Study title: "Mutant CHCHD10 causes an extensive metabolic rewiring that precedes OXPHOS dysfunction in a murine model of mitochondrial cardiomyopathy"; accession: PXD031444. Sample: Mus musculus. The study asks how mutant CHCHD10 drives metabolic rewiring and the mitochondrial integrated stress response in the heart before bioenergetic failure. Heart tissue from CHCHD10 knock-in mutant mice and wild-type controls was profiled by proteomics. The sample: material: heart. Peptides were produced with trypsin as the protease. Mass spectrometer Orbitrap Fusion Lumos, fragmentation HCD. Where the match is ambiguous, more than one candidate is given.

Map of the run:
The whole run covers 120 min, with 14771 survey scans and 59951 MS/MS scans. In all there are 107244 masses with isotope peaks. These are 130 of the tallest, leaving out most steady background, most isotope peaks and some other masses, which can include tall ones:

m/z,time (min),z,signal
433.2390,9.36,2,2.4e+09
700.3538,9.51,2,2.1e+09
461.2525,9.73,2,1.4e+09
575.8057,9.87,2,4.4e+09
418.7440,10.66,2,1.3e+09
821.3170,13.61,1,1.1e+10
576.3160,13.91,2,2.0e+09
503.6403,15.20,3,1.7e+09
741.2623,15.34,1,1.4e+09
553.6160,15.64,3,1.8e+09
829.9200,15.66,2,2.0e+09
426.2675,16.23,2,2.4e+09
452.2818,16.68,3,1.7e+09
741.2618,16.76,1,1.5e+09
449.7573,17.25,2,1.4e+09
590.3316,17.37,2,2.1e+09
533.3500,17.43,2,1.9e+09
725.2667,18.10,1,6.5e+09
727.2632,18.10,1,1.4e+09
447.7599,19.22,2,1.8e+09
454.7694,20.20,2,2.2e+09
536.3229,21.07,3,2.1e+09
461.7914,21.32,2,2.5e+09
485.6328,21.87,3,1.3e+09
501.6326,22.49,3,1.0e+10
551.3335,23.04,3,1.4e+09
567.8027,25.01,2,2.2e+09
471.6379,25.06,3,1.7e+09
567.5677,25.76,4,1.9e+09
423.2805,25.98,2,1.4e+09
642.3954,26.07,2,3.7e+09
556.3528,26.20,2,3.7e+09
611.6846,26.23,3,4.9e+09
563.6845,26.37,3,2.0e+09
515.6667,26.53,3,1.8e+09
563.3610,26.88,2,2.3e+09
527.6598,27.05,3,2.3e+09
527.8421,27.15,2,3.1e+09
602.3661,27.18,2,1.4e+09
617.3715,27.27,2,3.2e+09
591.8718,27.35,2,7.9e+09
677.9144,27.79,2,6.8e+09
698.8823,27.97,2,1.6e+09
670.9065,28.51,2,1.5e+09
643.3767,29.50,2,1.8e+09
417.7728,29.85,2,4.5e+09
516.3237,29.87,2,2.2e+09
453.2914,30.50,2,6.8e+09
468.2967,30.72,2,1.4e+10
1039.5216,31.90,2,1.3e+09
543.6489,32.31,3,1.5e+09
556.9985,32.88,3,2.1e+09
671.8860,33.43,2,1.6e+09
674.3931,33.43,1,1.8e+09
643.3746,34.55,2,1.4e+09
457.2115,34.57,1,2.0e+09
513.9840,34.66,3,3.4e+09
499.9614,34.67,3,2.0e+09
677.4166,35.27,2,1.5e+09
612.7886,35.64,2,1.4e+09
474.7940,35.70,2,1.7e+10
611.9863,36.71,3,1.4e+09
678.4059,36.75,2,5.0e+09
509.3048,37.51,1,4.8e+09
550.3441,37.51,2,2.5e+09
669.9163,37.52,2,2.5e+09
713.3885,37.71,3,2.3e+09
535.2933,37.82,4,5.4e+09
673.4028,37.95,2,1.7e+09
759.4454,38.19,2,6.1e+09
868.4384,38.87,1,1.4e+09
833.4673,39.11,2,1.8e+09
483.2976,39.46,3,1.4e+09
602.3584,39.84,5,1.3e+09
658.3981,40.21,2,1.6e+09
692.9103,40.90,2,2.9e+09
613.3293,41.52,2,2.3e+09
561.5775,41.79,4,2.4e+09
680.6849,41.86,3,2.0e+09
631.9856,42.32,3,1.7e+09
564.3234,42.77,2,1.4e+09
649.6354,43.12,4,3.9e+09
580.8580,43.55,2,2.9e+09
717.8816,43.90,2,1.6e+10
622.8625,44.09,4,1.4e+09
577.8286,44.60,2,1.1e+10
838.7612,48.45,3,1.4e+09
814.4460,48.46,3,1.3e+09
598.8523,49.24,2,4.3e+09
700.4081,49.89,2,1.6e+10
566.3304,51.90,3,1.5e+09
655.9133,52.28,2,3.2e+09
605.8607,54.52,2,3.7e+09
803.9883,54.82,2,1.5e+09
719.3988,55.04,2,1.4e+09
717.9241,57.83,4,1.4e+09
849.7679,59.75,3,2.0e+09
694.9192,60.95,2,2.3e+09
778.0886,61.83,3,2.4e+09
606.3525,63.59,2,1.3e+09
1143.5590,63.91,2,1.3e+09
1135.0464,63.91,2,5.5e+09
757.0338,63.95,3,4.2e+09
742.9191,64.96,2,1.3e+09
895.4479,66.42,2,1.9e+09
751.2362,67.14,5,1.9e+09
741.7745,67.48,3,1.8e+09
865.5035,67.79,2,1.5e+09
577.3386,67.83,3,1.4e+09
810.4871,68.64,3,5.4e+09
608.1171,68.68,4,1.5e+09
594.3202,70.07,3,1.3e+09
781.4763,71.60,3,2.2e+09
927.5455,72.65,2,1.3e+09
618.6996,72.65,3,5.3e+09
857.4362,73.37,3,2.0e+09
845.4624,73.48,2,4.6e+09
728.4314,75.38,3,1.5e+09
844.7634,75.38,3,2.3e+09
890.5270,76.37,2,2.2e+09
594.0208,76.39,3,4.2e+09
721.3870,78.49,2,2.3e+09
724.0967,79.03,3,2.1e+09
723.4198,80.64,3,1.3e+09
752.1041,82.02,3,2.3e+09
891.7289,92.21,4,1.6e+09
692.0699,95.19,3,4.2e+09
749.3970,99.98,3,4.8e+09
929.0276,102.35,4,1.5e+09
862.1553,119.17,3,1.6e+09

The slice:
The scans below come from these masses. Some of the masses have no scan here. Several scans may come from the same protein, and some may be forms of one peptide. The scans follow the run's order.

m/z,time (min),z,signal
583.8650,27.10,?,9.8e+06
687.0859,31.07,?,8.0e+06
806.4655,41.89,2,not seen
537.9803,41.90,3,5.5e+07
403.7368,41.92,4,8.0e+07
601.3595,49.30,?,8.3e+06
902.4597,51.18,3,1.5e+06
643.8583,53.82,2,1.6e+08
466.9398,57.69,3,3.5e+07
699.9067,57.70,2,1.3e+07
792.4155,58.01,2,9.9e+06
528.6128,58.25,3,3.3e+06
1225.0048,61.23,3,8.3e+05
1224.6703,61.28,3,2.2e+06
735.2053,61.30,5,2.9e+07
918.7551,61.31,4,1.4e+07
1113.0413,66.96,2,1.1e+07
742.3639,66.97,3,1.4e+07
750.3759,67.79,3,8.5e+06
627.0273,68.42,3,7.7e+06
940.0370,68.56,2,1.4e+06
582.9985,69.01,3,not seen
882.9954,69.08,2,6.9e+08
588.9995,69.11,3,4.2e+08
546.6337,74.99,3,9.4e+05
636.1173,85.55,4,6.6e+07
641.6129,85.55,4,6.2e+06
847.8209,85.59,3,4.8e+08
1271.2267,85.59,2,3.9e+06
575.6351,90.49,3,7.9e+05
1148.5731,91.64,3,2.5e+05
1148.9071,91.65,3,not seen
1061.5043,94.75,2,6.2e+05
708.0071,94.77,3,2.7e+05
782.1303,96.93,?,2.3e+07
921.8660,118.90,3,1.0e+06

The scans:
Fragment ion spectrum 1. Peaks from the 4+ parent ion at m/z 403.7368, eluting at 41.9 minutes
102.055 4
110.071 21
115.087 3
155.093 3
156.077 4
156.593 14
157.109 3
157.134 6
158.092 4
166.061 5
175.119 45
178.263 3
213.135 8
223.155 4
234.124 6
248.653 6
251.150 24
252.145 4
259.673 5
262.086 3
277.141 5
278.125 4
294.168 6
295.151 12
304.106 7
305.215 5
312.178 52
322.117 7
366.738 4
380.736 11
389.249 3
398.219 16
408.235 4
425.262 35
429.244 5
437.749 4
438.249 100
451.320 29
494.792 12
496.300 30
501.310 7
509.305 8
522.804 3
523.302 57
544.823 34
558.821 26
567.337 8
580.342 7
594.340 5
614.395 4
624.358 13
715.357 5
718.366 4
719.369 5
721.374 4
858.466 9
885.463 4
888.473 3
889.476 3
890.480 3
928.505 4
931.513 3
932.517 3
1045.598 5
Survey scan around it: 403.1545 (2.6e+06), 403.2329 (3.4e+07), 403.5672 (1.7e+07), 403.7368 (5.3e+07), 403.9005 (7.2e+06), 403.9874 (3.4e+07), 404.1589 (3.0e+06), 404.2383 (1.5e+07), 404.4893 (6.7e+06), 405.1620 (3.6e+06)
Matched peaks: 175.12 y1, 312.18 y2, 156.59 y2 2+, 425.26 y3, 213.14 y3 2+, 496.30 y4, 248.65 y4 2+, 567.34 y5, 624.36 y6, 259.67 b2 2+, 380.74 b4 2+, 438.25 b5 2+, 494.79 b6 2+, 1045.60 b7, 523.30 b7 2+, 558.82 b8 2+, 594.34 b9 2+, 157.11 y1-H2O, 158.09 y1-NH3, 294.17 y2-H2O, 295.15 y2-NH3, 408.24 y3-NH3, 501.31 b2-NH3, 614.40 b3-NH3, 858.47 b5-NH3, 429.24 b5-H2O 2+, 223.16 internal LH-CO, 251.15 internal LH, 102.06 imm E, 110.07 imm H, 305.22 cleaved tag
Assignment: (+304.21)-GRLEDLGAALHR
Assignment confidence: very high, 99%
From: Inactive ADP-ribosyltransferase ARH2 (Adprhl1, Q8BGK2)

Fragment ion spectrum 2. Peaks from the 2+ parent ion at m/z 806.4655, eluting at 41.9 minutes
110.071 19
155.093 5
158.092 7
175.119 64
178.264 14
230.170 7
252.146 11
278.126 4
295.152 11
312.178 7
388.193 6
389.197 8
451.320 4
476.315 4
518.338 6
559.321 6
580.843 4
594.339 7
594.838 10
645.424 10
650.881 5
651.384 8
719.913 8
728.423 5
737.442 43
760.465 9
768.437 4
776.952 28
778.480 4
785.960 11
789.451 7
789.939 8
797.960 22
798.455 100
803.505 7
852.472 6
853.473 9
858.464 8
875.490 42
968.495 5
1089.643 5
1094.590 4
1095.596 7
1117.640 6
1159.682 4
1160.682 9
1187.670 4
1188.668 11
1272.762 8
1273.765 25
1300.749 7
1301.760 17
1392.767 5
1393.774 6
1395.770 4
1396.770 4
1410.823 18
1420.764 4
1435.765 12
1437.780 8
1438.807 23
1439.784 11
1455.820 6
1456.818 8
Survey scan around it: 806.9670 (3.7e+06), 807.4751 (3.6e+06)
Same neutral mass as scan 1, in a different charge state and at about the same time. The peaks in common include scan 1's b9 2+, y1 and y2.
Matched peaks: 175.12 y1, 312.18 y2, 737.44 y7, 852.47 y8, 1094.59 y10, 518.34 b2, 760.47 b4, 875.49 b5, 1187.67 b9, 594.34 b9 2+, 1300.75 b10, 650.88 b10 2+, 158.09 y1-NH3, 295.15 y2-NH3, 858.46 b5-NH3, 1159.68 a9, 1272.76 a10, 797.96 precursor-NH3 2+, 110.07 imm H, 594.84 b9 2+ isotope
Assignment: (+304.21)-GRLEDLGAALHR
Assignment confidence: very high, 99%
From: Inactive ADP-ribosyltransferase ARH2 (Adprhl1, Q8BGK2)

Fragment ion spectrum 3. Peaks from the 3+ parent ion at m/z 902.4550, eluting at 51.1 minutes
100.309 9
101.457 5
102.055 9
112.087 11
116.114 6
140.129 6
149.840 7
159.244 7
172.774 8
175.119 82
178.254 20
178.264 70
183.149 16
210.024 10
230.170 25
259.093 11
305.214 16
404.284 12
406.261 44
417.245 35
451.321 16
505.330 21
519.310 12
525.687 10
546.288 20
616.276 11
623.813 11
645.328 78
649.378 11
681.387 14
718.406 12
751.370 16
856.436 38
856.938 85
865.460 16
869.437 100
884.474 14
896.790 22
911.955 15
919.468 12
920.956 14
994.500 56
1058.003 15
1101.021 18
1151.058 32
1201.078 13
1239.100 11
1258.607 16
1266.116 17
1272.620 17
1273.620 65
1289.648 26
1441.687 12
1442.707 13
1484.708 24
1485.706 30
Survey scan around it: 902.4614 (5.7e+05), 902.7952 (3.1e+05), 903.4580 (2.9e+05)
Matched peaks: 175.12 y1, 417.25 y3, 546.29 y4, 869.44 y7, 1289.65 y10, 645.33 y10 2+, 751.37 y12 2+, 856.44 y14 2+, 920.96 y15 2+, 1101.02 y19 2+, 406.26 b1, 505.33 b2, 649.38 b4, 865.46 b6, 994.50 b7, 1266.12 b20 2+, 1272.62 y10-NH3, 1484.71 y12-NH3, 911.96 y15-H2O 2+, 718.41 b5-H2O, 896.79 precursor-NH3 3+, 259.09 internal EE, 102.06 imm E, 112.09 imm R-NH3, 305.21 cleaved tag, 1485.71 y12-NH3 isotope
Assignment: (+304.21)-TVSGSEEPLPDTYRPPEELER
Assignment confidence: very high, 99%
From: Opalin (Opalin, Q7M750)

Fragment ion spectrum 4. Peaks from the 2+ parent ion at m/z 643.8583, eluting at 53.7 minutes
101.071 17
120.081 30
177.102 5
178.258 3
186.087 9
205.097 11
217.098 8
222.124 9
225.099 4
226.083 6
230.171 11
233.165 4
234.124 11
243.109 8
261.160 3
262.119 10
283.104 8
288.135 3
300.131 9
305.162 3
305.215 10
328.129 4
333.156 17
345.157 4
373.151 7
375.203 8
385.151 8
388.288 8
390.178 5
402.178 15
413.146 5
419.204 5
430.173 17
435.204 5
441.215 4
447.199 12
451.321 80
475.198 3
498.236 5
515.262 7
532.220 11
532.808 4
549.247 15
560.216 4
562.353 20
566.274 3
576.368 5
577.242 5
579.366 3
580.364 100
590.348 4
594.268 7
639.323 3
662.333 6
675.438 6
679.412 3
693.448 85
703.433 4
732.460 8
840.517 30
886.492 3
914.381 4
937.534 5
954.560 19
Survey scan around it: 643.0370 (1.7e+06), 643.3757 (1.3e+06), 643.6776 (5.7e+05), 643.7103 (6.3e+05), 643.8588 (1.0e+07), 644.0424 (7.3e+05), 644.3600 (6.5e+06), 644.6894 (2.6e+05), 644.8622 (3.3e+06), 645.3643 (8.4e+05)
Matched peaks: 451.32 y1, 580.36 y2, 693.45 y3, 840.52 y4, 954.56 y5, 205.10 b2, 333.16 b3, 447.20 b4, 594.27 b5, 562.35 y2-H2O, 675.44 y3-H2O, 937.53 y5-NH3, 532.81 y6-H2O 2+, 430.17 b4-NH3, 577.24 b5-NH3, 177.10 a2, 305.16 a3, 419.20 a4, 566.27 a5, 186.09 internal GQ, 233.17 internal FL-CO, 234.12 internal NF-CO, 243.11 internal QN, 261.16 internal FL, 262.12 internal NF, 300.13 internal GQN, 375.20 internal NFL, 390.18 internal QNF, 101.07 imm Q, 120.08 imm F, 305.22 cleaved tag
Assignment: FGQNFLEK(+304.21)
Assignment confidence: very high, 99%
From: Sarcalumenin (Srl, Q7TQ48)

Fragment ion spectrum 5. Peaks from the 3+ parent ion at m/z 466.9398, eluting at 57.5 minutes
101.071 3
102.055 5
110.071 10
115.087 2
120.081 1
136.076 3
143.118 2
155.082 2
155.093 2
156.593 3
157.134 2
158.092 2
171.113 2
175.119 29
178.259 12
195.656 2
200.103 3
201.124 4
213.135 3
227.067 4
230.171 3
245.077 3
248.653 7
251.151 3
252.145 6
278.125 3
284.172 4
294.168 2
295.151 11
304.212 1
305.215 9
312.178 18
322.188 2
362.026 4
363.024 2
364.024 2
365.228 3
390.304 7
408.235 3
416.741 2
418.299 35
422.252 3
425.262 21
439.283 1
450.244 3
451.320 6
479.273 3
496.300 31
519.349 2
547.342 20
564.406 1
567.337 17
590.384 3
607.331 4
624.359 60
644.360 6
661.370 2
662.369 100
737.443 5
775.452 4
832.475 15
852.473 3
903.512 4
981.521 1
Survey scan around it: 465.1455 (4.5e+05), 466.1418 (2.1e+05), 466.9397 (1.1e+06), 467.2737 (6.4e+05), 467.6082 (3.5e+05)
Compared with scan 2, the neutral mass is about 213.12 Da lighter. Recurring here: that scan's y1, y2, y7 and y8. Shifted by that mass: that scan's b4 to 547.34 (b2 here), b5 to 662.37 (b3 here).
Matched peaks: 175.12 y1, 312.18 y2, 156.59 y2 2+, 425.26 y3, 213.14 y3 2+, 496.30 y4, 248.65 y4 2+, 567.34 y5, 284.17 y5 2+, 624.36 y6, 737.44 y7, 852.47 y8, 981.52 y9, 418.30 b1, 547.34 b2, 662.37 b3, 775.45 b4, 832.48 b5, 903.51 b6, 158.09 y1-NH3, 294.17 y2-H2O, 295.15 y2-NH3, 408.24 y3-NH3, 479.27 y4-NH3, 607.33 y6-NH3, 644.36 b3-H2O, 390.30 a1, 519.35 a2, 143.12 internal LG-CO, 171.11 internal LG, 200.10 internal GAA, 227.07 internal ED-H2O, 245.08 internal ED, 251.15 internal LH, 322.19 internal ALH, 102.06 imm E, 110.07 imm H, 305.22 cleaved tag
Assignment: (+304.21)-LEDLGAALHR
Assignment confidence: very high, 99%
From: Inactive ADP-ribosyltransferase ARH2 (Adprhl1, Q8BGK2)

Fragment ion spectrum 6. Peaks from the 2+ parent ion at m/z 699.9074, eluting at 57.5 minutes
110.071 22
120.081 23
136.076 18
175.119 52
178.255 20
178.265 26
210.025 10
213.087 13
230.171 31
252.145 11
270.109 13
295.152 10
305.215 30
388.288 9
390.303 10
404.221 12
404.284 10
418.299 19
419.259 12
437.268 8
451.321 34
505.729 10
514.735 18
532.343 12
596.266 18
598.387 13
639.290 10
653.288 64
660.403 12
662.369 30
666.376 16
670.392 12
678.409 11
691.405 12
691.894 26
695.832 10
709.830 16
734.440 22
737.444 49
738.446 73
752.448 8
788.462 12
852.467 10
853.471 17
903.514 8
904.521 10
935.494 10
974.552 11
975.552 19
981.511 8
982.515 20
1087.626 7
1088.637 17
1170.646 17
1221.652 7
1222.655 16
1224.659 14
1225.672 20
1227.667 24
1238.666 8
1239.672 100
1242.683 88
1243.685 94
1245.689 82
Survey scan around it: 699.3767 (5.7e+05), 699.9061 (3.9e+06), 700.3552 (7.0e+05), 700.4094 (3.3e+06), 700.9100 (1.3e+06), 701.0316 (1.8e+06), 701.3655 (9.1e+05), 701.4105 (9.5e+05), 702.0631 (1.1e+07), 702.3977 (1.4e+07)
The same neutral mass as scan 5, at another charge and at about the same time. The peaks in common include that scan's b1, b3, b6, y1, y7, y8 and y9.
Matched peaks: 175.12 y1, 737.44 y7, 852.47 y8, 981.51 y9, 418.30 b1, 662.37 b3, 903.51 b6, 974.55 b7, 1087.63 b8, 295.15 y2-NH3, 390.30 a1, 110.07 imm H, 305.22 cleaved tag
Assignment: (+304.21)-LEDLGAALHR
Assignment confidence: very high, 99%
From: Inactive ADP-ribosyltransferase ARH2 (Adprhl1, Q8BGK2)

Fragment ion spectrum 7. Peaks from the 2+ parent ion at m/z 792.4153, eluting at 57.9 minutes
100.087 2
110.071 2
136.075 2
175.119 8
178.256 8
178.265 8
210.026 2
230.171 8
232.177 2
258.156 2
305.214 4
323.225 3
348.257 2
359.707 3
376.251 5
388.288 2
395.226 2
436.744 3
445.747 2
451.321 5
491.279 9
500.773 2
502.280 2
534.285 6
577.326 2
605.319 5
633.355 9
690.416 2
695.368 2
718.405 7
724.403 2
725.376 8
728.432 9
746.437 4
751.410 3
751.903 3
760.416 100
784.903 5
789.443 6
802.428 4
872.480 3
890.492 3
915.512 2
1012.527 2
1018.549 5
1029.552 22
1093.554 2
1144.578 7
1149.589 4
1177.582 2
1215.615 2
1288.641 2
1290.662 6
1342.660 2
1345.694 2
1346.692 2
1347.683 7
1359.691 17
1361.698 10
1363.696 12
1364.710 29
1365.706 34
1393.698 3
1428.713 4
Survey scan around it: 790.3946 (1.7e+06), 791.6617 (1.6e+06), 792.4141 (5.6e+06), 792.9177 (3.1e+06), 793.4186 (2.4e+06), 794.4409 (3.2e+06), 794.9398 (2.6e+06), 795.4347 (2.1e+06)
Matched peaks: 175.12 y1, 1093.55 y9, 376.25 b1, 491.28 b2, 605.32 b3, 718.41 b4, 789.44 b5, 890.49 b6, 1018.55 b7, 1149.59 b8, 258.16 y2-CH4SO, 502.28 y4-CH4SO, 802.43 y7-CH4SO, 915.51 y8-CH4SO, 1029.55 y9-CH4SO, 1144.58 y10-CH4SO, 872.48 b6-H2O, 348.26 a1, 577.33 a3, 760.42 precursor-CH4SO 2+, 305.21 cleaved tag
Assignment: (+304.21)-ADNLATQMLM(+15.99)R
Assignment confidence: high, 85%
From: Sarcalumenin (Srl, Q7TQ48)

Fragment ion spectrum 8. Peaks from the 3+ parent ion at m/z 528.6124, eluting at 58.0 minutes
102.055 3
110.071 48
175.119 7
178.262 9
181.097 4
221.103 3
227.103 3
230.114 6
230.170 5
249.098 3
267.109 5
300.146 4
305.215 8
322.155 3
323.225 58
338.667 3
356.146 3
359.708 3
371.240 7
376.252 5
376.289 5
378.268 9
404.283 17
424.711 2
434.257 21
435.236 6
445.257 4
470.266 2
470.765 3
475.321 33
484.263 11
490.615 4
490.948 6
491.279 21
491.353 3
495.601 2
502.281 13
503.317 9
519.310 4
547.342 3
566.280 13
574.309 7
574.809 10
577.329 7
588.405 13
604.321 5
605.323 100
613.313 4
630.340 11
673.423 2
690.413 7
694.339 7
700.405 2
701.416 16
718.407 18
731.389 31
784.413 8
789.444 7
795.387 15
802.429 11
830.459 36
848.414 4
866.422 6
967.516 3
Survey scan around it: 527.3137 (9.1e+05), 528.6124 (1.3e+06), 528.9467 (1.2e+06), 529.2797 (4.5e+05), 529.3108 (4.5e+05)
Same neutral mass as scan 7, in a different charge state and at about the same time. The peaks in common include scan 7's b1, b2, b3, b4, b5 and y1.
Matched peaks: 175.12 y1, 322.16 y2, 435.24 y3, 566.28 y4, 694.34 y5, 795.39 y6, 866.42 y7, 376.25 b1, 491.28 b2, 605.32 b3, 718.41 b4, 789.44 b5, 371.24 y3-CH4SO, 502.28 y4-CH4SO, 630.34 y5-CH4SO, 731.39 y6-CH4SO, 802.43 y7-CH4SO, 848.41 y7-H2O, 424.71 y7-H2O 2+, 577.33 a3, 690.41 a4, 305.22 cleaved tag
Assignment: (+304.21)-ADNLATQMLM(+15.99)R
Assignment confidence: very high, 98%
From: Sarcalumenin (Srl, Q7TQ48)

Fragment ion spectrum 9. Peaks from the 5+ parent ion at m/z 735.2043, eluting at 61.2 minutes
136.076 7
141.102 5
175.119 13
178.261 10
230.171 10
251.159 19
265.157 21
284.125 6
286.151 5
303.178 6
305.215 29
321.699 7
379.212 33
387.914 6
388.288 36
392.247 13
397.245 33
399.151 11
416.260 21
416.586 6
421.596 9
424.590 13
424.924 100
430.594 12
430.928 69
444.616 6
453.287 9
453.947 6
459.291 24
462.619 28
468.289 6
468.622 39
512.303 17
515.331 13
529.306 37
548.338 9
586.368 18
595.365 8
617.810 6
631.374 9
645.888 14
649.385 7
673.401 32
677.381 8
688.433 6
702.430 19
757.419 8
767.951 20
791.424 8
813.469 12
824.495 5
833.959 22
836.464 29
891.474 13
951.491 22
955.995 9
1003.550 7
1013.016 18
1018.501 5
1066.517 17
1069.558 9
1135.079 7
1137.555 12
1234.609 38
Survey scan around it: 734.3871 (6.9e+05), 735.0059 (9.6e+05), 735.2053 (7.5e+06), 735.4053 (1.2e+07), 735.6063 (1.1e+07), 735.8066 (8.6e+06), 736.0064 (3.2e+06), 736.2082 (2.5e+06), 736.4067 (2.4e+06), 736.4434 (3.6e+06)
Matched peaks: 175.12 y1, 303.18 y2, 416.26 y3, 515.33 y4, 586.37 y5, 673.40 y6, 836.46 y7, 951.49 y8, 1066.52 y9, 1137.56 y10, 1234.61 y11, 617.81 y11 2+, 833.96 y12 2+, 891.47 y13 2+, 956.00 y14 2+, 1013.02 y15 2+, 1069.56 y16 2+, 1135.08 y17 2+, 392.25 b1, 529.31 b2, 265.16 b2 2+, 321.70 b3 2+, 757.42 b4, 379.21 b4 2+, 595.37 b5 2+, 397.25 b5 3+, 645.89 b6 2+, 430.93 b6 3+, 702.43 b7 2+, 468.62 b7 3+, 767.95 b8 2+, 512.30 b8 3+, 824.50 b9 2+, 1003.55 b12 2+, 813.47 b13 3+, 286.15 y2-NH3, 284.13 internal PAD, 399.15 internal PADD, 548.34 internal DK(+304.21), 631.37 internal DK(+304.21)T-H2O, 649.39 internal DK(+304.21)T, 677.38 internal EDK(+304.21), 791.42 internal NEDK(+304.21), 136.08 imm Y, 305.22 cleaved tag
Assignment: (+304.21)-SHIDK(+304.21)TLMLNEDK(+304.21)PADDYSAVLQR
Assignment confidence: very high, 99%
From: Sarcalumenin (Srl, Q7TQ48)

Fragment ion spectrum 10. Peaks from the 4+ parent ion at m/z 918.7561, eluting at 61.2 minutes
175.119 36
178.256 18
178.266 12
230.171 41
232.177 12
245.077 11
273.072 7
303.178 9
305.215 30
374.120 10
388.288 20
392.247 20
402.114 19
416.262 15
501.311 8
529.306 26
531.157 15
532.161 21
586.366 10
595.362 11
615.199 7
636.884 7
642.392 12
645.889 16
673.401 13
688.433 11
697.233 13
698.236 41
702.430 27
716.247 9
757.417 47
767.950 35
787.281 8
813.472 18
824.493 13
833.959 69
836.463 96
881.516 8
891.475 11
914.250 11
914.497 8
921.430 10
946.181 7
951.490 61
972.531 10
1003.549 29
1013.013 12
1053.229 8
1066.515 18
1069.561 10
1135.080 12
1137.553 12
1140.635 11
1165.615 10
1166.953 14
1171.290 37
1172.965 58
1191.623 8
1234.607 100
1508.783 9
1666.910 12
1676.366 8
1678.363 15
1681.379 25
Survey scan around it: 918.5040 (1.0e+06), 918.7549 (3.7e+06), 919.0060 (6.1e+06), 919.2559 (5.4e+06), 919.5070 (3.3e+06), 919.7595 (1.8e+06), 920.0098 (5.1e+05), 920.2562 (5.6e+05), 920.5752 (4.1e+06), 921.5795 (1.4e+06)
Same neutral mass as scan 9, in a different charge state and at about the same time. Recurring here: that scan's y9, y10, y11, y12 2+, y13 2+, y15 2+, y16 2+ and y17 2+.
Matched peaks: 175.12 y1, 303.18 y2, 416.26 y3, 586.37 y5, 673.40 y6, 836.46 y7, 951.49 y8, 1066.52 y9, 1137.55 y10, 1234.61 y11, 1666.91 y12, 833.96 y12 2+, 891.48 y13 2+, 1013.01 y15 2+, 1069.56 y16 2+, 1135.08 y17 2+, 1191.62 y18 2+, 972.53 y20 3+, 392.25 b1, 529.31 b2, 642.39 b3, 757.42 b4, 595.36 b5 2+, 645.89 b6 2+, 702.43 b7 2+, 767.95 b8 2+, 824.49 b9 2+, 881.52 b10 2+, 1003.55 b12 2+, 813.47 b13 3+, 946.18 b17 3+, 1053.23 b20 3+, 636.88 b6-H2O 2+, 501.31 a2, 914.25 precursor-H2O 4+, 914.50 precursor-NH3 4+, 245.08 internal ED, 305.22 cleaved tag
Assignment: (+304.21)-SHIDK(+304.21)TLMLNEDK(+304.21)PADDYSAVLQR
Assignment confidence: very high, 99%
From: Sarcalumenin (Srl, Q7TQ48)

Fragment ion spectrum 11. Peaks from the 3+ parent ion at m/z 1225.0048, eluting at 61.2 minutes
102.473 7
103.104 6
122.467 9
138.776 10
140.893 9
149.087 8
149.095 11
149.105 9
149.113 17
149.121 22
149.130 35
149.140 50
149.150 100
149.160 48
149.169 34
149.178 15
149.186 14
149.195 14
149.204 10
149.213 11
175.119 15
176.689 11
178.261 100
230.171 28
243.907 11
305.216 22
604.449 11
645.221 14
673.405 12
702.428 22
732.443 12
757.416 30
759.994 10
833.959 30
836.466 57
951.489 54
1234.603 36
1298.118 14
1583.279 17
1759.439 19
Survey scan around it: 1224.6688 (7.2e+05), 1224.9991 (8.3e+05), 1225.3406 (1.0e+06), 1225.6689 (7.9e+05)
Matched peaks: 175.12 y1, 673.41 y6, 836.47 y7, 951.49 y8, 1234.60 y11, 833.96 y12 2+, 757.42 b4, 702.43 b7 2+, 305.22 cleaved tag
Assignment: (+304.21)-SHIDK(+304.21)TLMLNEDK(+304.21)PADDYSAVLQR at M+1
Assignment confidence: high, 90%
From: Sarcalumenin (Srl, Q7TQ48)

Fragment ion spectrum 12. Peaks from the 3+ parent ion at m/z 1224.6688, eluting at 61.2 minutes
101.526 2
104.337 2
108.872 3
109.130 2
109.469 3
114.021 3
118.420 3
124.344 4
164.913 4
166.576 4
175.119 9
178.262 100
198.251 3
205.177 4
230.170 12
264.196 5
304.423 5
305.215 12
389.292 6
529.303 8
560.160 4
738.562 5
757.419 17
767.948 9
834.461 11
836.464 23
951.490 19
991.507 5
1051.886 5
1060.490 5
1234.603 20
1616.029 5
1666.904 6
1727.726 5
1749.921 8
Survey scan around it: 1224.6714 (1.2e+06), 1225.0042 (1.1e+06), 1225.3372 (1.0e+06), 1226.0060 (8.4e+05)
The same neutral mass as scan 9, in a different charge state and at about the same time. Recurring here: that scan's b2, b4, b8 2+, y1, y7, y8 and y11.
Matched peaks: 175.12 y1, 836.46 y7, 951.49 y8, 1234.60 y11, 1666.90 y12, 529.30 b2, 757.42 b4, 767.95 b8 2+, 305.22 cleaved tag
Assignment: (+304.21)-SHIDK(+304.21)TLMLNEDK(+304.21)PADDYSAVLQR
Assignment confidence: high, 90%
From: Sarcalumenin (Srl, Q7TQ48)

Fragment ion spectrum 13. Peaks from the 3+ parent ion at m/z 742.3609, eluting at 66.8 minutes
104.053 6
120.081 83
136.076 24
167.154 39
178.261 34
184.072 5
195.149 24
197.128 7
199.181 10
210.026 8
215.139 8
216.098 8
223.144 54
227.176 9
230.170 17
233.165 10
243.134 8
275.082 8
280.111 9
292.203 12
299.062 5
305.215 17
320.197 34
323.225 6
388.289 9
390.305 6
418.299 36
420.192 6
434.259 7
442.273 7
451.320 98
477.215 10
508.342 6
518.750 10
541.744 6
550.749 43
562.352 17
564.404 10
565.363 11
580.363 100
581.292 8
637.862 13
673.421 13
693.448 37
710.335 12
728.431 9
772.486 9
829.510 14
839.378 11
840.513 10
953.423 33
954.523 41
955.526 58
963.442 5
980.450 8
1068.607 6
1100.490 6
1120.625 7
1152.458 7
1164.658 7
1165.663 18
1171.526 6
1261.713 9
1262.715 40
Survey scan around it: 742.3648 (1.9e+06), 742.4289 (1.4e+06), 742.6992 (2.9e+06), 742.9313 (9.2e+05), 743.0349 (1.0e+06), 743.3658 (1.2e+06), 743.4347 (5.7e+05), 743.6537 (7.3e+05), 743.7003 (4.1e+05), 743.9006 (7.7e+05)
Matched peaks: 451.32 y1, 580.36 y2, 693.45 y3, 840.51 y4, 227.18 b2, 980.45 b8, 562.35 y2-H2O, 199.18 a2, 275.08 internal GGC(+57.02), 104.05 imm M, 120.08 imm F, 136.08 imm Y, 305.22 cleaved tag
Assignment: LLSQQC(+57.02)SYMGGC(+57.02)FLEK(+304.21)
Assignment confidence: high, 90%
From: Sarcalumenin (Srl, Q7TQ48)

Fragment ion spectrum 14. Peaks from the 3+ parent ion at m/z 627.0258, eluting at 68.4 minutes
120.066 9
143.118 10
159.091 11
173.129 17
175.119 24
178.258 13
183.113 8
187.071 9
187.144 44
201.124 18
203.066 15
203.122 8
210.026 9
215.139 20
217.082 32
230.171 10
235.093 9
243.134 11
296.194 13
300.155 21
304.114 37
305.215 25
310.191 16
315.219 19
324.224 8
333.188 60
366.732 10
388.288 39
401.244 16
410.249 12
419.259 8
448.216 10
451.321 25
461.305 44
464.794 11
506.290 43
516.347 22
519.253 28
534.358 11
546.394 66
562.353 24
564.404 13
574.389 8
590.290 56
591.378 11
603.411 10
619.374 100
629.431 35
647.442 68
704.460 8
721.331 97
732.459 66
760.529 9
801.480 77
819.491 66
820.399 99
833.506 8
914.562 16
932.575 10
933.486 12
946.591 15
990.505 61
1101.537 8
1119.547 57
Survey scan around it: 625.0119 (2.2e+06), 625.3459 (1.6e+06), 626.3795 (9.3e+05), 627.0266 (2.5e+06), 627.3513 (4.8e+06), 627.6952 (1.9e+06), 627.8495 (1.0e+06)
Matched peaks: 175.12 y1, 333.19 y3, 448.22 y4, 519.25 y5, 590.29 y6, 721.33 y7, 820.40 y8, 933.49 y9, 990.51 y10, 1119.55 y11, 546.39 b2, 647.44 b3, 324.22 b3 2+, 760.53 b4, 946.59 b6, 1101.54 y11-H2O, 629.43 b3-H2O, 315.22 b3-H2O 2+, 464.79 b6-H2O 2+, 187.07 internal EG, 187.14 internal TI-CO, 203.07 internal DS, 215.14 internal TI, 243.13 internal IE, 300.16 internal IEG, 516.35 internal K(+304.21)T-H2O, 534.36 internal K(+304.21)T, 305.22 cleaved tag
Assignment: LK(+304.21)TIEGIVMAADSAR
Assignment confidence: very high, 99%
From: Sarcalumenin (Srl, Q7TQ48)

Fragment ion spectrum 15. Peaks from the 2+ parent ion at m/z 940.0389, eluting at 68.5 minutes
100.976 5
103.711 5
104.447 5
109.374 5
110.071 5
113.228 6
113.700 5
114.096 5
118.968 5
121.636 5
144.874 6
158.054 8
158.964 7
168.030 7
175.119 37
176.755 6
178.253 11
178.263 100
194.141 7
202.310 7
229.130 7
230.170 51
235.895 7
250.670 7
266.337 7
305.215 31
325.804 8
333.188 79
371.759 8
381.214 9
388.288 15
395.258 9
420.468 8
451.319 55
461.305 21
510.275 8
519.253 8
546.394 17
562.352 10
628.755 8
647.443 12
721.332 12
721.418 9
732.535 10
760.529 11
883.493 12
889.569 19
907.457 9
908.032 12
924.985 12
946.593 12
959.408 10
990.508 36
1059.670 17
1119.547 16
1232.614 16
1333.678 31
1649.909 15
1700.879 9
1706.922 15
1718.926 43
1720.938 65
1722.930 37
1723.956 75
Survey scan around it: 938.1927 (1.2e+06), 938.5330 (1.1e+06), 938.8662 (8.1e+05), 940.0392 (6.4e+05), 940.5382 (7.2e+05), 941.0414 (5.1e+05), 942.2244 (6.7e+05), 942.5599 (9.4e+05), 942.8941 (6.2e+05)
The same neutral mass as scan 14, in a different charge state and at about the same time. Recurring here: that scan's b4, b6, y1, y3, y5, y7, y10 and y11.
Matched peaks: 175.12 y1, 333.19 y3, 519.25 y5, 721.33 y7, 990.51 y10, 1119.55 y11, 1333.68 y13, 883.49 y14 2+, 546.39 b2, 647.44 b3, 760.53 b4, 889.57 b5, 946.59 b6, 1059.67 b7, 229.13 y2-NH3, 732.54 a4, 305.22 cleaved tag
Assignment: LK(+304.21)TIEGIVMAADSAR
Assignment confidence: very high, 99%
From: Sarcalumenin (Srl, Q7TQ48)

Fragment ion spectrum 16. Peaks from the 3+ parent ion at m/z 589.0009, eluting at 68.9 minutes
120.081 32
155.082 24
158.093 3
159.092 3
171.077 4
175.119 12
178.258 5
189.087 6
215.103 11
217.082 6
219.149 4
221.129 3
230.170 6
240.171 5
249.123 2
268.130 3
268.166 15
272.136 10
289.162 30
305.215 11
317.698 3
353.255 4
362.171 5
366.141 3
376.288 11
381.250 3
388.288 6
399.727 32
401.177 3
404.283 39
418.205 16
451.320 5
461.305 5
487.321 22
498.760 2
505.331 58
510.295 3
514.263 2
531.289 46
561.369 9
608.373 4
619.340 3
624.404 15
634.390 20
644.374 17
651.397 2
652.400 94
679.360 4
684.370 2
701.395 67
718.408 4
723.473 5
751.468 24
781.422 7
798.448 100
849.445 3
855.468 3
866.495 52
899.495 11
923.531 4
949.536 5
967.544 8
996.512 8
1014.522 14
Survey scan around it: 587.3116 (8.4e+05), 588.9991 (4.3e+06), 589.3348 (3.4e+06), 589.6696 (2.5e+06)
Matched peaks: 175.12 y1, 289.16 y2, 418.21 y3, 531.29 y4, 644.37 y5, 701.40 y6, 798.45 y7, 399.73 y7 2+, 899.50 y8, 1014.52 y9, 404.28 b1, 505.33 b2, 652.40 b3, 751.47 b4, 866.50 b5, 967.54 b6, 158.09 y1-NH3, 272.14 y2-NH3, 401.18 y3-NH3, 514.26 y4-NH3, 684.37 y6-NH3, 781.42 y7-NH3, 996.51 y9-H2O, 498.76 y9-H2O 2+, 487.32 b2-H2O, 634.39 b3-H2O, 949.54 b6-H2O, 376.29 a1, 624.40 a3, 723.47 a4, 155.08 internal PG, 189.09 internal DT-CO, 215.10 internal VD, 217.08 internal DT, 221.13 internal TF-CO, 249.12 internal TF, 268.17 internal PGI, 362.17 internal FVD, 381.25 internal PGII, 510.30 internal PGIIE, 120.08 imm F, 305.22 cleaved tag
Assignment: (+304.21)-VTFVDTPGIIENR
Assignment confidence: very high, 99%
From: Sarcalumenin (Srl, Q7TQ48)

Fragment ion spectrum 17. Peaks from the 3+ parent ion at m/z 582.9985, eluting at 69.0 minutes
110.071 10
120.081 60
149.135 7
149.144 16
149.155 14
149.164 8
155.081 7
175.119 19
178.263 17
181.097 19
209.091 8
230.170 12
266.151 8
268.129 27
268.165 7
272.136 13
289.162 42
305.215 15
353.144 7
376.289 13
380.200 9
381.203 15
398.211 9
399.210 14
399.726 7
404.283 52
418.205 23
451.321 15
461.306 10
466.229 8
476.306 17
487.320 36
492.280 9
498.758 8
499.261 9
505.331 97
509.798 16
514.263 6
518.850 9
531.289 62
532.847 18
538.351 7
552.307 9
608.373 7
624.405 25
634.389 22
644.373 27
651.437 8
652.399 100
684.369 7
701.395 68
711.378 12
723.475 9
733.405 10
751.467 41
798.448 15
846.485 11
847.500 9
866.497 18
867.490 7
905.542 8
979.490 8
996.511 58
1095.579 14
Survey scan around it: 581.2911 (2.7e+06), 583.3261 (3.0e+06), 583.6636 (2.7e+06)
Against scan 16, the neutral mass is about 18.01 Da lighter. The peaks in common include scan 16's y1, y2, y3, y4, y5, y6, y7 and y7 2+. Moved by the same mass: scan 16's y9 to 996.51.
Matched peaks: 175.12 y1, 289.16 y2, 418.21 y3, 531.29 y4, 266.15 y4 2+, 644.37 y5, 701.40 y6, 798.45 y7, 399.73 y7 2+, 996.51 y9, 498.76 y9 2+, 1095.58 y10, 404.28 b1, 505.33 b2, 652.40 b3, 751.47 b4, 866.50 b5, 272.14 y2-NH3, 514.26 y4-NH3, 684.37 y6-NH3, 979.49 y9-NH3, 487.32 b2-H2O, 634.39 b3-H2O, 376.29 a1, 624.41 a3, 723.48 a4, 155.08 internal PG, 181.10 internal T(-18.01)P, 268.17 internal PGI, 353.14 internal DT(-18.01)PG, 120.08 imm F, 305.22 cleaved tag, 499.26 y9 2+ isotope
Assignment: (+304.21)-VTFVDT(-18.01)PGIIENR
Assignment confidence: high, 85%
From: Sarcalumenin (Srl, Q7TQ48)

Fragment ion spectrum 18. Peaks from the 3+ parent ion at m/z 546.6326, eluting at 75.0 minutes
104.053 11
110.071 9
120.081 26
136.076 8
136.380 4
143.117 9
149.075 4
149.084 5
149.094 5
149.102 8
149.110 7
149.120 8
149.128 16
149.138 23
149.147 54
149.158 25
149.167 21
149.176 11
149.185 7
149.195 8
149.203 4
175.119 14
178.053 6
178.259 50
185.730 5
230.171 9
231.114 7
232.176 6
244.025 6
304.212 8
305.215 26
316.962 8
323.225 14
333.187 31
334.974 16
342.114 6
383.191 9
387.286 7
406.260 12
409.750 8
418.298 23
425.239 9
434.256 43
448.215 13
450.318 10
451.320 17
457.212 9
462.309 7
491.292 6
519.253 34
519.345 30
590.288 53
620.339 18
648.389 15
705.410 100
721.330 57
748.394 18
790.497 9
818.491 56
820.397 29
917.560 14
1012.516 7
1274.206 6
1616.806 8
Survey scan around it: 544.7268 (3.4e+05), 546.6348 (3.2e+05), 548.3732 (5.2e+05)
Relative to scan 14, the neutral mass is about 241.18 Da lighter. The peaks in common include that scan's y1, y3, y4, y5, y6, y7 and y8. Shifted by that mass: that scan's b3 to 406.26 (b1 here), b4 to 519.35 (b2 here), b6 to 705.41 (b4 here).
Matched peaks: 175.12 y1, 333.19 y3, 448.22 y4, 519.25 y5, 590.29 y6, 721.33 y7, 820.40 y8, 406.26 b1, 519.35 b2, 648.39 b3, 705.41 b4, 818.49 b5, 917.56 b6, 790.50 a5, 231.11 internal VM, 104.05 imm M, 305.22 cleaved tag
Assignment: (+304.21)-TIEGIVMAADSAR
Assignment confidence: very high, 99%
From: Sarcalumenin (Srl, Q7TQ48)

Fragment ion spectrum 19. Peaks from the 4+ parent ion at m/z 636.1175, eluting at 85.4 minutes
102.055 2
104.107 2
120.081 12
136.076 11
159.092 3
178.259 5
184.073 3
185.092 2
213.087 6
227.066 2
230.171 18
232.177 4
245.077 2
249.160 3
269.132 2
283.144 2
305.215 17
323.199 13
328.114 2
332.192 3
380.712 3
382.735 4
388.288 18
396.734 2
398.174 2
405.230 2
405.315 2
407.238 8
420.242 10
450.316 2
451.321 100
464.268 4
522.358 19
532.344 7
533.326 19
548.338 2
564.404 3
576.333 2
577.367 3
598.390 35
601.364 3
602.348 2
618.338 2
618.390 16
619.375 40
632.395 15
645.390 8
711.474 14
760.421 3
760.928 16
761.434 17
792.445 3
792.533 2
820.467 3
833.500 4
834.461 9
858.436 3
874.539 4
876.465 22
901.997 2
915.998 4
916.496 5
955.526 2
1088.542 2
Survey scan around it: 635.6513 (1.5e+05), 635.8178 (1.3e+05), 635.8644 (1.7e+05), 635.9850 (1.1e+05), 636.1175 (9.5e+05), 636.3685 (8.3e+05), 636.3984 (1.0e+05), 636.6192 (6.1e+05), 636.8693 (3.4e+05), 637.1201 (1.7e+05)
Matched peaks: 451.32 y1, 598.39 y2, 711.47 y3, 874.54 y4, 833.50 y8 2+, 955.53 y10 2+, 420.24 b1, 533.33 b2, 632.40 b3, 761.43 b4, 876.47 b5, 1088.54 b7, 760.93 b8 2+, 834.46 b9 2+, 916.00 b10 2+, 185.09 internal DP-CO, 213.09 internal DP, 227.07 internal ED-H2O, 245.08 internal ED, 328.11 internal DPD, 548.34 internal DK(+304.21), 645.39 internal PDK(+304.21), 760.42 internal DPDK(+304.21), 102.06 imm E, 120.08 imm F, 136.08 imm Y, 305.22 cleaved tag, 916.50 b10 2+ isotope
Assignment: (+304.21)-DIVEDPDK(+304.21)FYIFK(+304.21)
Assignment confidence: very high, 99%
From: Sarcalumenin (Srl, Q7TQ48)

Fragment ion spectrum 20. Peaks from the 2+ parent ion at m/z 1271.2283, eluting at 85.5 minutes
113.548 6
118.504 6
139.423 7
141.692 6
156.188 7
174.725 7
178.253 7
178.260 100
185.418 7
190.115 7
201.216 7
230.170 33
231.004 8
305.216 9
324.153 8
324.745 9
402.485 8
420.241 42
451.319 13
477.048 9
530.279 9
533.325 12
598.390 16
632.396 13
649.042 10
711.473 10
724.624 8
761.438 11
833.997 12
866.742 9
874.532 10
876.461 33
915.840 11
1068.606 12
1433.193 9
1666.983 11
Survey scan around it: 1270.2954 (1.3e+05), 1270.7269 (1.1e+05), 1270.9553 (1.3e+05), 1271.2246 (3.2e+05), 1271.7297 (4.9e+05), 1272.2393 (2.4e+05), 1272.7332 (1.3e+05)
The same neutral mass as scan 19, in a different charge state and at about the same time. The peaks in common include scan 19's b2, b3, b4, b5, y1, y2, y3 and y4.
Matched peaks: 451.32 y1, 598.39 y2, 711.47 y3, 874.53 y4, 420.24 b1, 533.33 b2, 632.40 b3, 761.44 b4, 876.46 b5, 1068.61 internal PDK(+304.21)FYI, 305.22 cleaved tag
Assignment: (+304.21)-DIVEDPDK(+304.21)FYIFK(+304.21)
Assignment confidence: very high, 99%
From: Sarcalumenin (Srl, Q7TQ48)

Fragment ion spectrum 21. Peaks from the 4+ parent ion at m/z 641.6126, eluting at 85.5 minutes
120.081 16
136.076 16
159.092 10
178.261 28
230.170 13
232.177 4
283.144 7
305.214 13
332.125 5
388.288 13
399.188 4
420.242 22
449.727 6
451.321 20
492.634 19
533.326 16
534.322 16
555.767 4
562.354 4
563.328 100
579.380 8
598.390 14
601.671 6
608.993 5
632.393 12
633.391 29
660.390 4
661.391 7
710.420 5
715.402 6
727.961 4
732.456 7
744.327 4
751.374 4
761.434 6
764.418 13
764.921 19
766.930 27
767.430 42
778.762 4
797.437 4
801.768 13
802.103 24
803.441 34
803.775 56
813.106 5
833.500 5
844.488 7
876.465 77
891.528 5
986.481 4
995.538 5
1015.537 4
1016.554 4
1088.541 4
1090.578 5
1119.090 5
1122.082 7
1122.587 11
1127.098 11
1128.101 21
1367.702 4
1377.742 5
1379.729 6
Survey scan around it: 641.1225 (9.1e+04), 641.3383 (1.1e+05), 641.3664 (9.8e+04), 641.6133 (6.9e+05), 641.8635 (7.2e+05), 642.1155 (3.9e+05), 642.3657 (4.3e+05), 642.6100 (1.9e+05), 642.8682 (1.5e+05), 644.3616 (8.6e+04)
Matched peaks: no ion series assigned
Assignment: unidentified

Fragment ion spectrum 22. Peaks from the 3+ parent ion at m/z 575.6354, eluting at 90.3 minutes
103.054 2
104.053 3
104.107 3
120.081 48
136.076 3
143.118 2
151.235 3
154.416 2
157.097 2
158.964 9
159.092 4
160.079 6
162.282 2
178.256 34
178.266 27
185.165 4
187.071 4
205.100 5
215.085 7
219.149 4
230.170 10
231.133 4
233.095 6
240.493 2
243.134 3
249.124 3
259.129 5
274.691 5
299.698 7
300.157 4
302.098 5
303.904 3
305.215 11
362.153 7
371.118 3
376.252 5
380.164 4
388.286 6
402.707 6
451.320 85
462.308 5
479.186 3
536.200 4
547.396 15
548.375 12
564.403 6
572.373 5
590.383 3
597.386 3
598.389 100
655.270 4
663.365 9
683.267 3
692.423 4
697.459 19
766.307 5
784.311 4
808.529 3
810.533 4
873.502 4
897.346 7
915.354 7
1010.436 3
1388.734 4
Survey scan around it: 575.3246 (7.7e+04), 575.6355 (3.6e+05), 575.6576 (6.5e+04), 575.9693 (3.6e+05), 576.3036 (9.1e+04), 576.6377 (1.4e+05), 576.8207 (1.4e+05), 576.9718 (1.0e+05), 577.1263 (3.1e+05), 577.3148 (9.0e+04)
Matched peaks: 451.32 y1, 598.39 y2, 299.70 y2 2+, 697.46 y3, 810.53 y4, 233.10 b2, 380.16 b3, 915.35 b8, 215.09 b2-H2O, 362.15 b3-H2O, 897.35 b8-H2O, 1010.44 b9-H2O, 205.10 a2, 187.07 internal GE, 243.13 internal EL, 249.12 internal TF, 300.16 internal GEL, 302.10 internal DGE, 104.05 imm M, 120.08 imm F, 305.22 cleaved tag
Assignment: MTFFSDGELVFK(+304.21)
Assignment confidence: very high, 99%
From: Sarcalumenin (Srl, Q7TQ48)

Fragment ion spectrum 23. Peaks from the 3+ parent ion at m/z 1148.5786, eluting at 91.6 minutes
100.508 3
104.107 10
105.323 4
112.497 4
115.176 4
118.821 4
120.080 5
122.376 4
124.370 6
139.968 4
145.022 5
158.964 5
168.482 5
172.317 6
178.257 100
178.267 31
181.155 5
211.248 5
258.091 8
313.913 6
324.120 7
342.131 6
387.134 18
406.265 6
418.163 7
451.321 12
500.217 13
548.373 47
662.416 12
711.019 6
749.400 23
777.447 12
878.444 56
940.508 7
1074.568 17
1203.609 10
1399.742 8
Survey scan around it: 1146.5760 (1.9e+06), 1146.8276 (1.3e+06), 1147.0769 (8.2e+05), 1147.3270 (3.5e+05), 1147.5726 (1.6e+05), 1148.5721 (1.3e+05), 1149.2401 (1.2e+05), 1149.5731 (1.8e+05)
Matched peaks: 451.32 y1, 548.37 y2, 662.42 y3, 777.45 y4, 940.51 y5, 406.27 b1, 749.40 b4, 878.44 b5, 1074.57 b7, 1203.61 b8, 258.09 internal PC(+57.02), 324.12 internal DEP-H2O, 342.13 internal DEP, 387.13 internal PC(+57.02)E, 500.22 internal EIPC(+57.02)
Assignment: (+304.21)-TIDDEPVEETEIPC(+57.02)EISELYDNPK(+304.21)
Assignment confidence: high, 90%
From: Opalin (Opalin, Q7M750)

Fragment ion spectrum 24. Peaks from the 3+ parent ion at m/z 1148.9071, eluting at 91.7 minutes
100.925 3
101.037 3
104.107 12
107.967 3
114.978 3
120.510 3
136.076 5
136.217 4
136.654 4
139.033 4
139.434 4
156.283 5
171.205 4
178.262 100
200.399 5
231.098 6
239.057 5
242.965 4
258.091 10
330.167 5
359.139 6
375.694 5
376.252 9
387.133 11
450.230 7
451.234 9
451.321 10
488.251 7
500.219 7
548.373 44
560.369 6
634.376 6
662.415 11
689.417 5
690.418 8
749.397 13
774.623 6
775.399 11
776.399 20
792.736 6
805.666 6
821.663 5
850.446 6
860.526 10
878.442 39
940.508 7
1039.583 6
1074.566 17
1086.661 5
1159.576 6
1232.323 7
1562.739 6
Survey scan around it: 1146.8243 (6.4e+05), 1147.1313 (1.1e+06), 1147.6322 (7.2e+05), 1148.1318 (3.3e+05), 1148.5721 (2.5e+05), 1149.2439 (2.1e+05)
Matched peaks: 451.32 y1, 548.37 y2, 662.42 y3, 940.51 y5, 634.38 b3, 749.40 b4, 878.44 b5, 1074.57 b7, 1562.74 b11, 850.45 a5, 330.17 internal EIS, 387.13 internal PC(+57.02)E, 500.22 internal EIPC(+57.02), 136.08 imm Y
Assignment: (+304.21)-TIDDEPVEETEIPC(+57.02)EISELYDNPK(+304.21) at M+1
Assignment confidence: high, 90%
From: Opalin (Opalin, Q7M750)

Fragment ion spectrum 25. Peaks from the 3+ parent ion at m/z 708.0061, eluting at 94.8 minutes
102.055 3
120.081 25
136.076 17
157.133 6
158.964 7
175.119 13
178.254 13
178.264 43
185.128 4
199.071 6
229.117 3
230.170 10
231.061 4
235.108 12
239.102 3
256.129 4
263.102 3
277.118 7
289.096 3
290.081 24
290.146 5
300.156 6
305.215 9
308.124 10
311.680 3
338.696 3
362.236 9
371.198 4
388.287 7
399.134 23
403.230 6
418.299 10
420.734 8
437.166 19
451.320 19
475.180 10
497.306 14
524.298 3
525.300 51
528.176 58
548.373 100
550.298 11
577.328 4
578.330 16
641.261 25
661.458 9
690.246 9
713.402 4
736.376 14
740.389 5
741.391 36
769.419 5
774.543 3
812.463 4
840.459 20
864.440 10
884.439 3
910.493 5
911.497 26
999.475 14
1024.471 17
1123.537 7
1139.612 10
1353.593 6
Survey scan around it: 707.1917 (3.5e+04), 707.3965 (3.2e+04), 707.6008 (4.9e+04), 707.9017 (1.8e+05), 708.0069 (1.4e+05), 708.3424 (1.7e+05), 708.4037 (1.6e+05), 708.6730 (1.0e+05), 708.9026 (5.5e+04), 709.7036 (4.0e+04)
Matched peaks: 175.12 y1, 290.15 y2, 403.23 y3, 550.30 y4, 736.38 y5, 864.44 y6, 1024.47 y7, 1123.54 y8, 1353.59 y10, 362.24 b1, 525.30 b2, 769.42 b4, 884.44 b5, 999.48 b6, 497.31 a2, 475.18 internal PFN(+0.98)D, 120.08 imm F, 136.08 imm Y, 305.22 cleaved tag
Assignment: (+304.21)-GYPFN(+0.98)DVC(+57.02)QWFIDR
Assignment confidence: very high, 99%
From: Sarcalumenin (Srl, Q7TQ48)

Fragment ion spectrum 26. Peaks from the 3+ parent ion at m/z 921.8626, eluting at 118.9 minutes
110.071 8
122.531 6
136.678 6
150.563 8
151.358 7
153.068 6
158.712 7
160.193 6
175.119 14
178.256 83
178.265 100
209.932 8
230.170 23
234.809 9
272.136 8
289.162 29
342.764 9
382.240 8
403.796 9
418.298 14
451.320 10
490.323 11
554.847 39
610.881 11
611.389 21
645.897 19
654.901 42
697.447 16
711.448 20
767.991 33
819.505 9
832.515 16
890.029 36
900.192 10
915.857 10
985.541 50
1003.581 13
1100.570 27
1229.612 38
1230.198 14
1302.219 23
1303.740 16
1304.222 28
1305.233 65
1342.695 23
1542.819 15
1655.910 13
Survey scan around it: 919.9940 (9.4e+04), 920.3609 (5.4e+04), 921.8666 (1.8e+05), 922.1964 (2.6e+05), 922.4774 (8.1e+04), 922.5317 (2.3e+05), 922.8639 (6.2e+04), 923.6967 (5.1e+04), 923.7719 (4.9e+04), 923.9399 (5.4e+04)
Matched peaks: 175.12 y1, 289.16 y2, 985.54 y8, 1100.57 y9, 1229.61 y10, 1342.70 y11, 1542.82 y13, 1655.91 y14, 418.30 b1, 490.32 b3 2+, 554.85 b4 2+, 611.39 b5 2+, 654.90 b6 2+, 711.45 b7 2+, 767.99 b8 2+, 832.52 b9 2+, 890.03 b10 2+, 1003.58 b12 2+, 272.14 y2-NH3, 645.90 b6-H2O 2+, 915.86 precursor-H2O 3+
Assignment: (+304.21)-LK(+304.21)EEISLLEDLNQVIENR
Assignment confidence: very high, 99%
From: Sarcalumenin (Srl, Q7TQ48)

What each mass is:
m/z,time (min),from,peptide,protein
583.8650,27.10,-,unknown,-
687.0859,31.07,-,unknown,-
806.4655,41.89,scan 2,(+304.21)-GRLEDLGAALHR,Adprhl1
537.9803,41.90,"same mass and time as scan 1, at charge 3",(+304.21)-GRLEDLGAALHR,Adprhl1
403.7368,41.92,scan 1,(+304.21)-GRLEDLGAALHR,Adprhl1
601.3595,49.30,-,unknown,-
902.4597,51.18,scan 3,(+304.21)-TVSGSEEPLPDTYRPPEELER,Opalin
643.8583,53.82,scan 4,FGQNFLEK(+304.21),Srl
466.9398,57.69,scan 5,(+304.21)-LEDLGAALHR,Adprhl1
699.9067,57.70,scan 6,(+304.21)-LEDLGAALHR,Adprhl1
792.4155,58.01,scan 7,(+304.21)-ADNLATQMLM(+15.99)R,Srl
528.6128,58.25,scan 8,(+304.21)-ADNLATQMLM(+15.99)R,Srl
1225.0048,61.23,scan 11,(+304.21)-SHIDK(+304.21)TLMLNEDK(+304.21)PADDYSAVLQR at M+1,Srl
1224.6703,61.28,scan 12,(+304.21)-SHIDK(+304.21)TLMLNEDK(+304.21)PADDYSAVLQR,Srl
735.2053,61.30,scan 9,(+304.21)-SHIDK(+304.21)TLMLNEDK(+304.21)PADDYSAVLQR,Srl
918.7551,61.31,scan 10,(+304.21)-SHIDK(+304.21)TLMLNEDK(+304.21)PADDYSAVLQR,Srl
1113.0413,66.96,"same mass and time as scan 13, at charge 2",LLSQQC(+57.02)SYMGGC(+57.02)FLEK(+304.21),Srl
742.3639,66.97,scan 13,LLSQQC(+57.02)SYMGGC(+57.02)FLEK(+304.21),Srl
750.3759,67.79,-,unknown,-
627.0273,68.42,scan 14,LK(+304.21)TIEGIVMAADSAR,Srl
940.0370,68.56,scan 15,LK(+304.21)TIEGIVMAADSAR,Srl
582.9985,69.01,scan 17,(+304.21)-VTFVDT(-18.01)PGIIENR,Srl
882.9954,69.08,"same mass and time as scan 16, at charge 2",(+304.21)-VTFVDTPGIIENR,Srl
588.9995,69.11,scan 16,(+304.21)-VTFVDTPGIIENR,Srl
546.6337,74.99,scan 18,(+304.21)-TIEGIVMAADSAR,Srl
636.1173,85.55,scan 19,(+304.21)-DIVEDPDK(+304.21)FYIFK(+304.21),Srl
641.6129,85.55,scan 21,unknown,-
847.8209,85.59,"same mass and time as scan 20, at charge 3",(+304.21)-DIVEDPDK(+304.21)FYIFK(+304.21),Srl
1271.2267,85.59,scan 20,(+304.21)-DIVEDPDK(+304.21)FYIFK(+304.21),Srl
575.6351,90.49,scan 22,MTFFSDGELVFK(+304.21),Srl
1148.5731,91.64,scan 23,(+304.21)-TIDDEPVEETEIPC(+57.02)EISELYDNPK(+304.21),Opalin
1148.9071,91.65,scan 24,(+304.21)-TIDDEPVEETEIPC(+57.02)EISELYDNPK(+304.21) at M+1,Opalin
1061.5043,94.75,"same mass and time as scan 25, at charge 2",(+304.21)-GYPFN(+0.98)DVC(+57.02)QWFIDR,Srl
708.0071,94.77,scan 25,(+304.21)-GYPFN(+0.98)DVC(+57.02)QWFIDR,Srl
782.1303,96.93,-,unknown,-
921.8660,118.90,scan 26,(+304.21)-LK(+304.21)EEISLLEDLNQVIENR,Srl

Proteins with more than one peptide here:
- Scans 1, 2, 5 and 6: 2 peptides of Inactive ADP-ribosyltransferase ARH2 (Adprhl1, Q8BGK2). These scans cover residues 336-347 of its 353 residues.
- Scans 3, 23 and 24: 2 peptides of Opalin (Opalin, Q7M750). These scans cover residues 59-82 and 109-129 of its 143 residues.
- Scans 4, 7, 8, 9, 10, 11, 12, 13, 14, 15, 16, 17, 18, 19, 20, 22, 25 and 26: 11 peptides of Sarcalumenin (Srl, Q7TQ48). These scans cover residues 35-58, 142-156, 164-171, 185-197, 203-216, 256-266, 307-324, 357-381 and 414-429 of its 472 residues.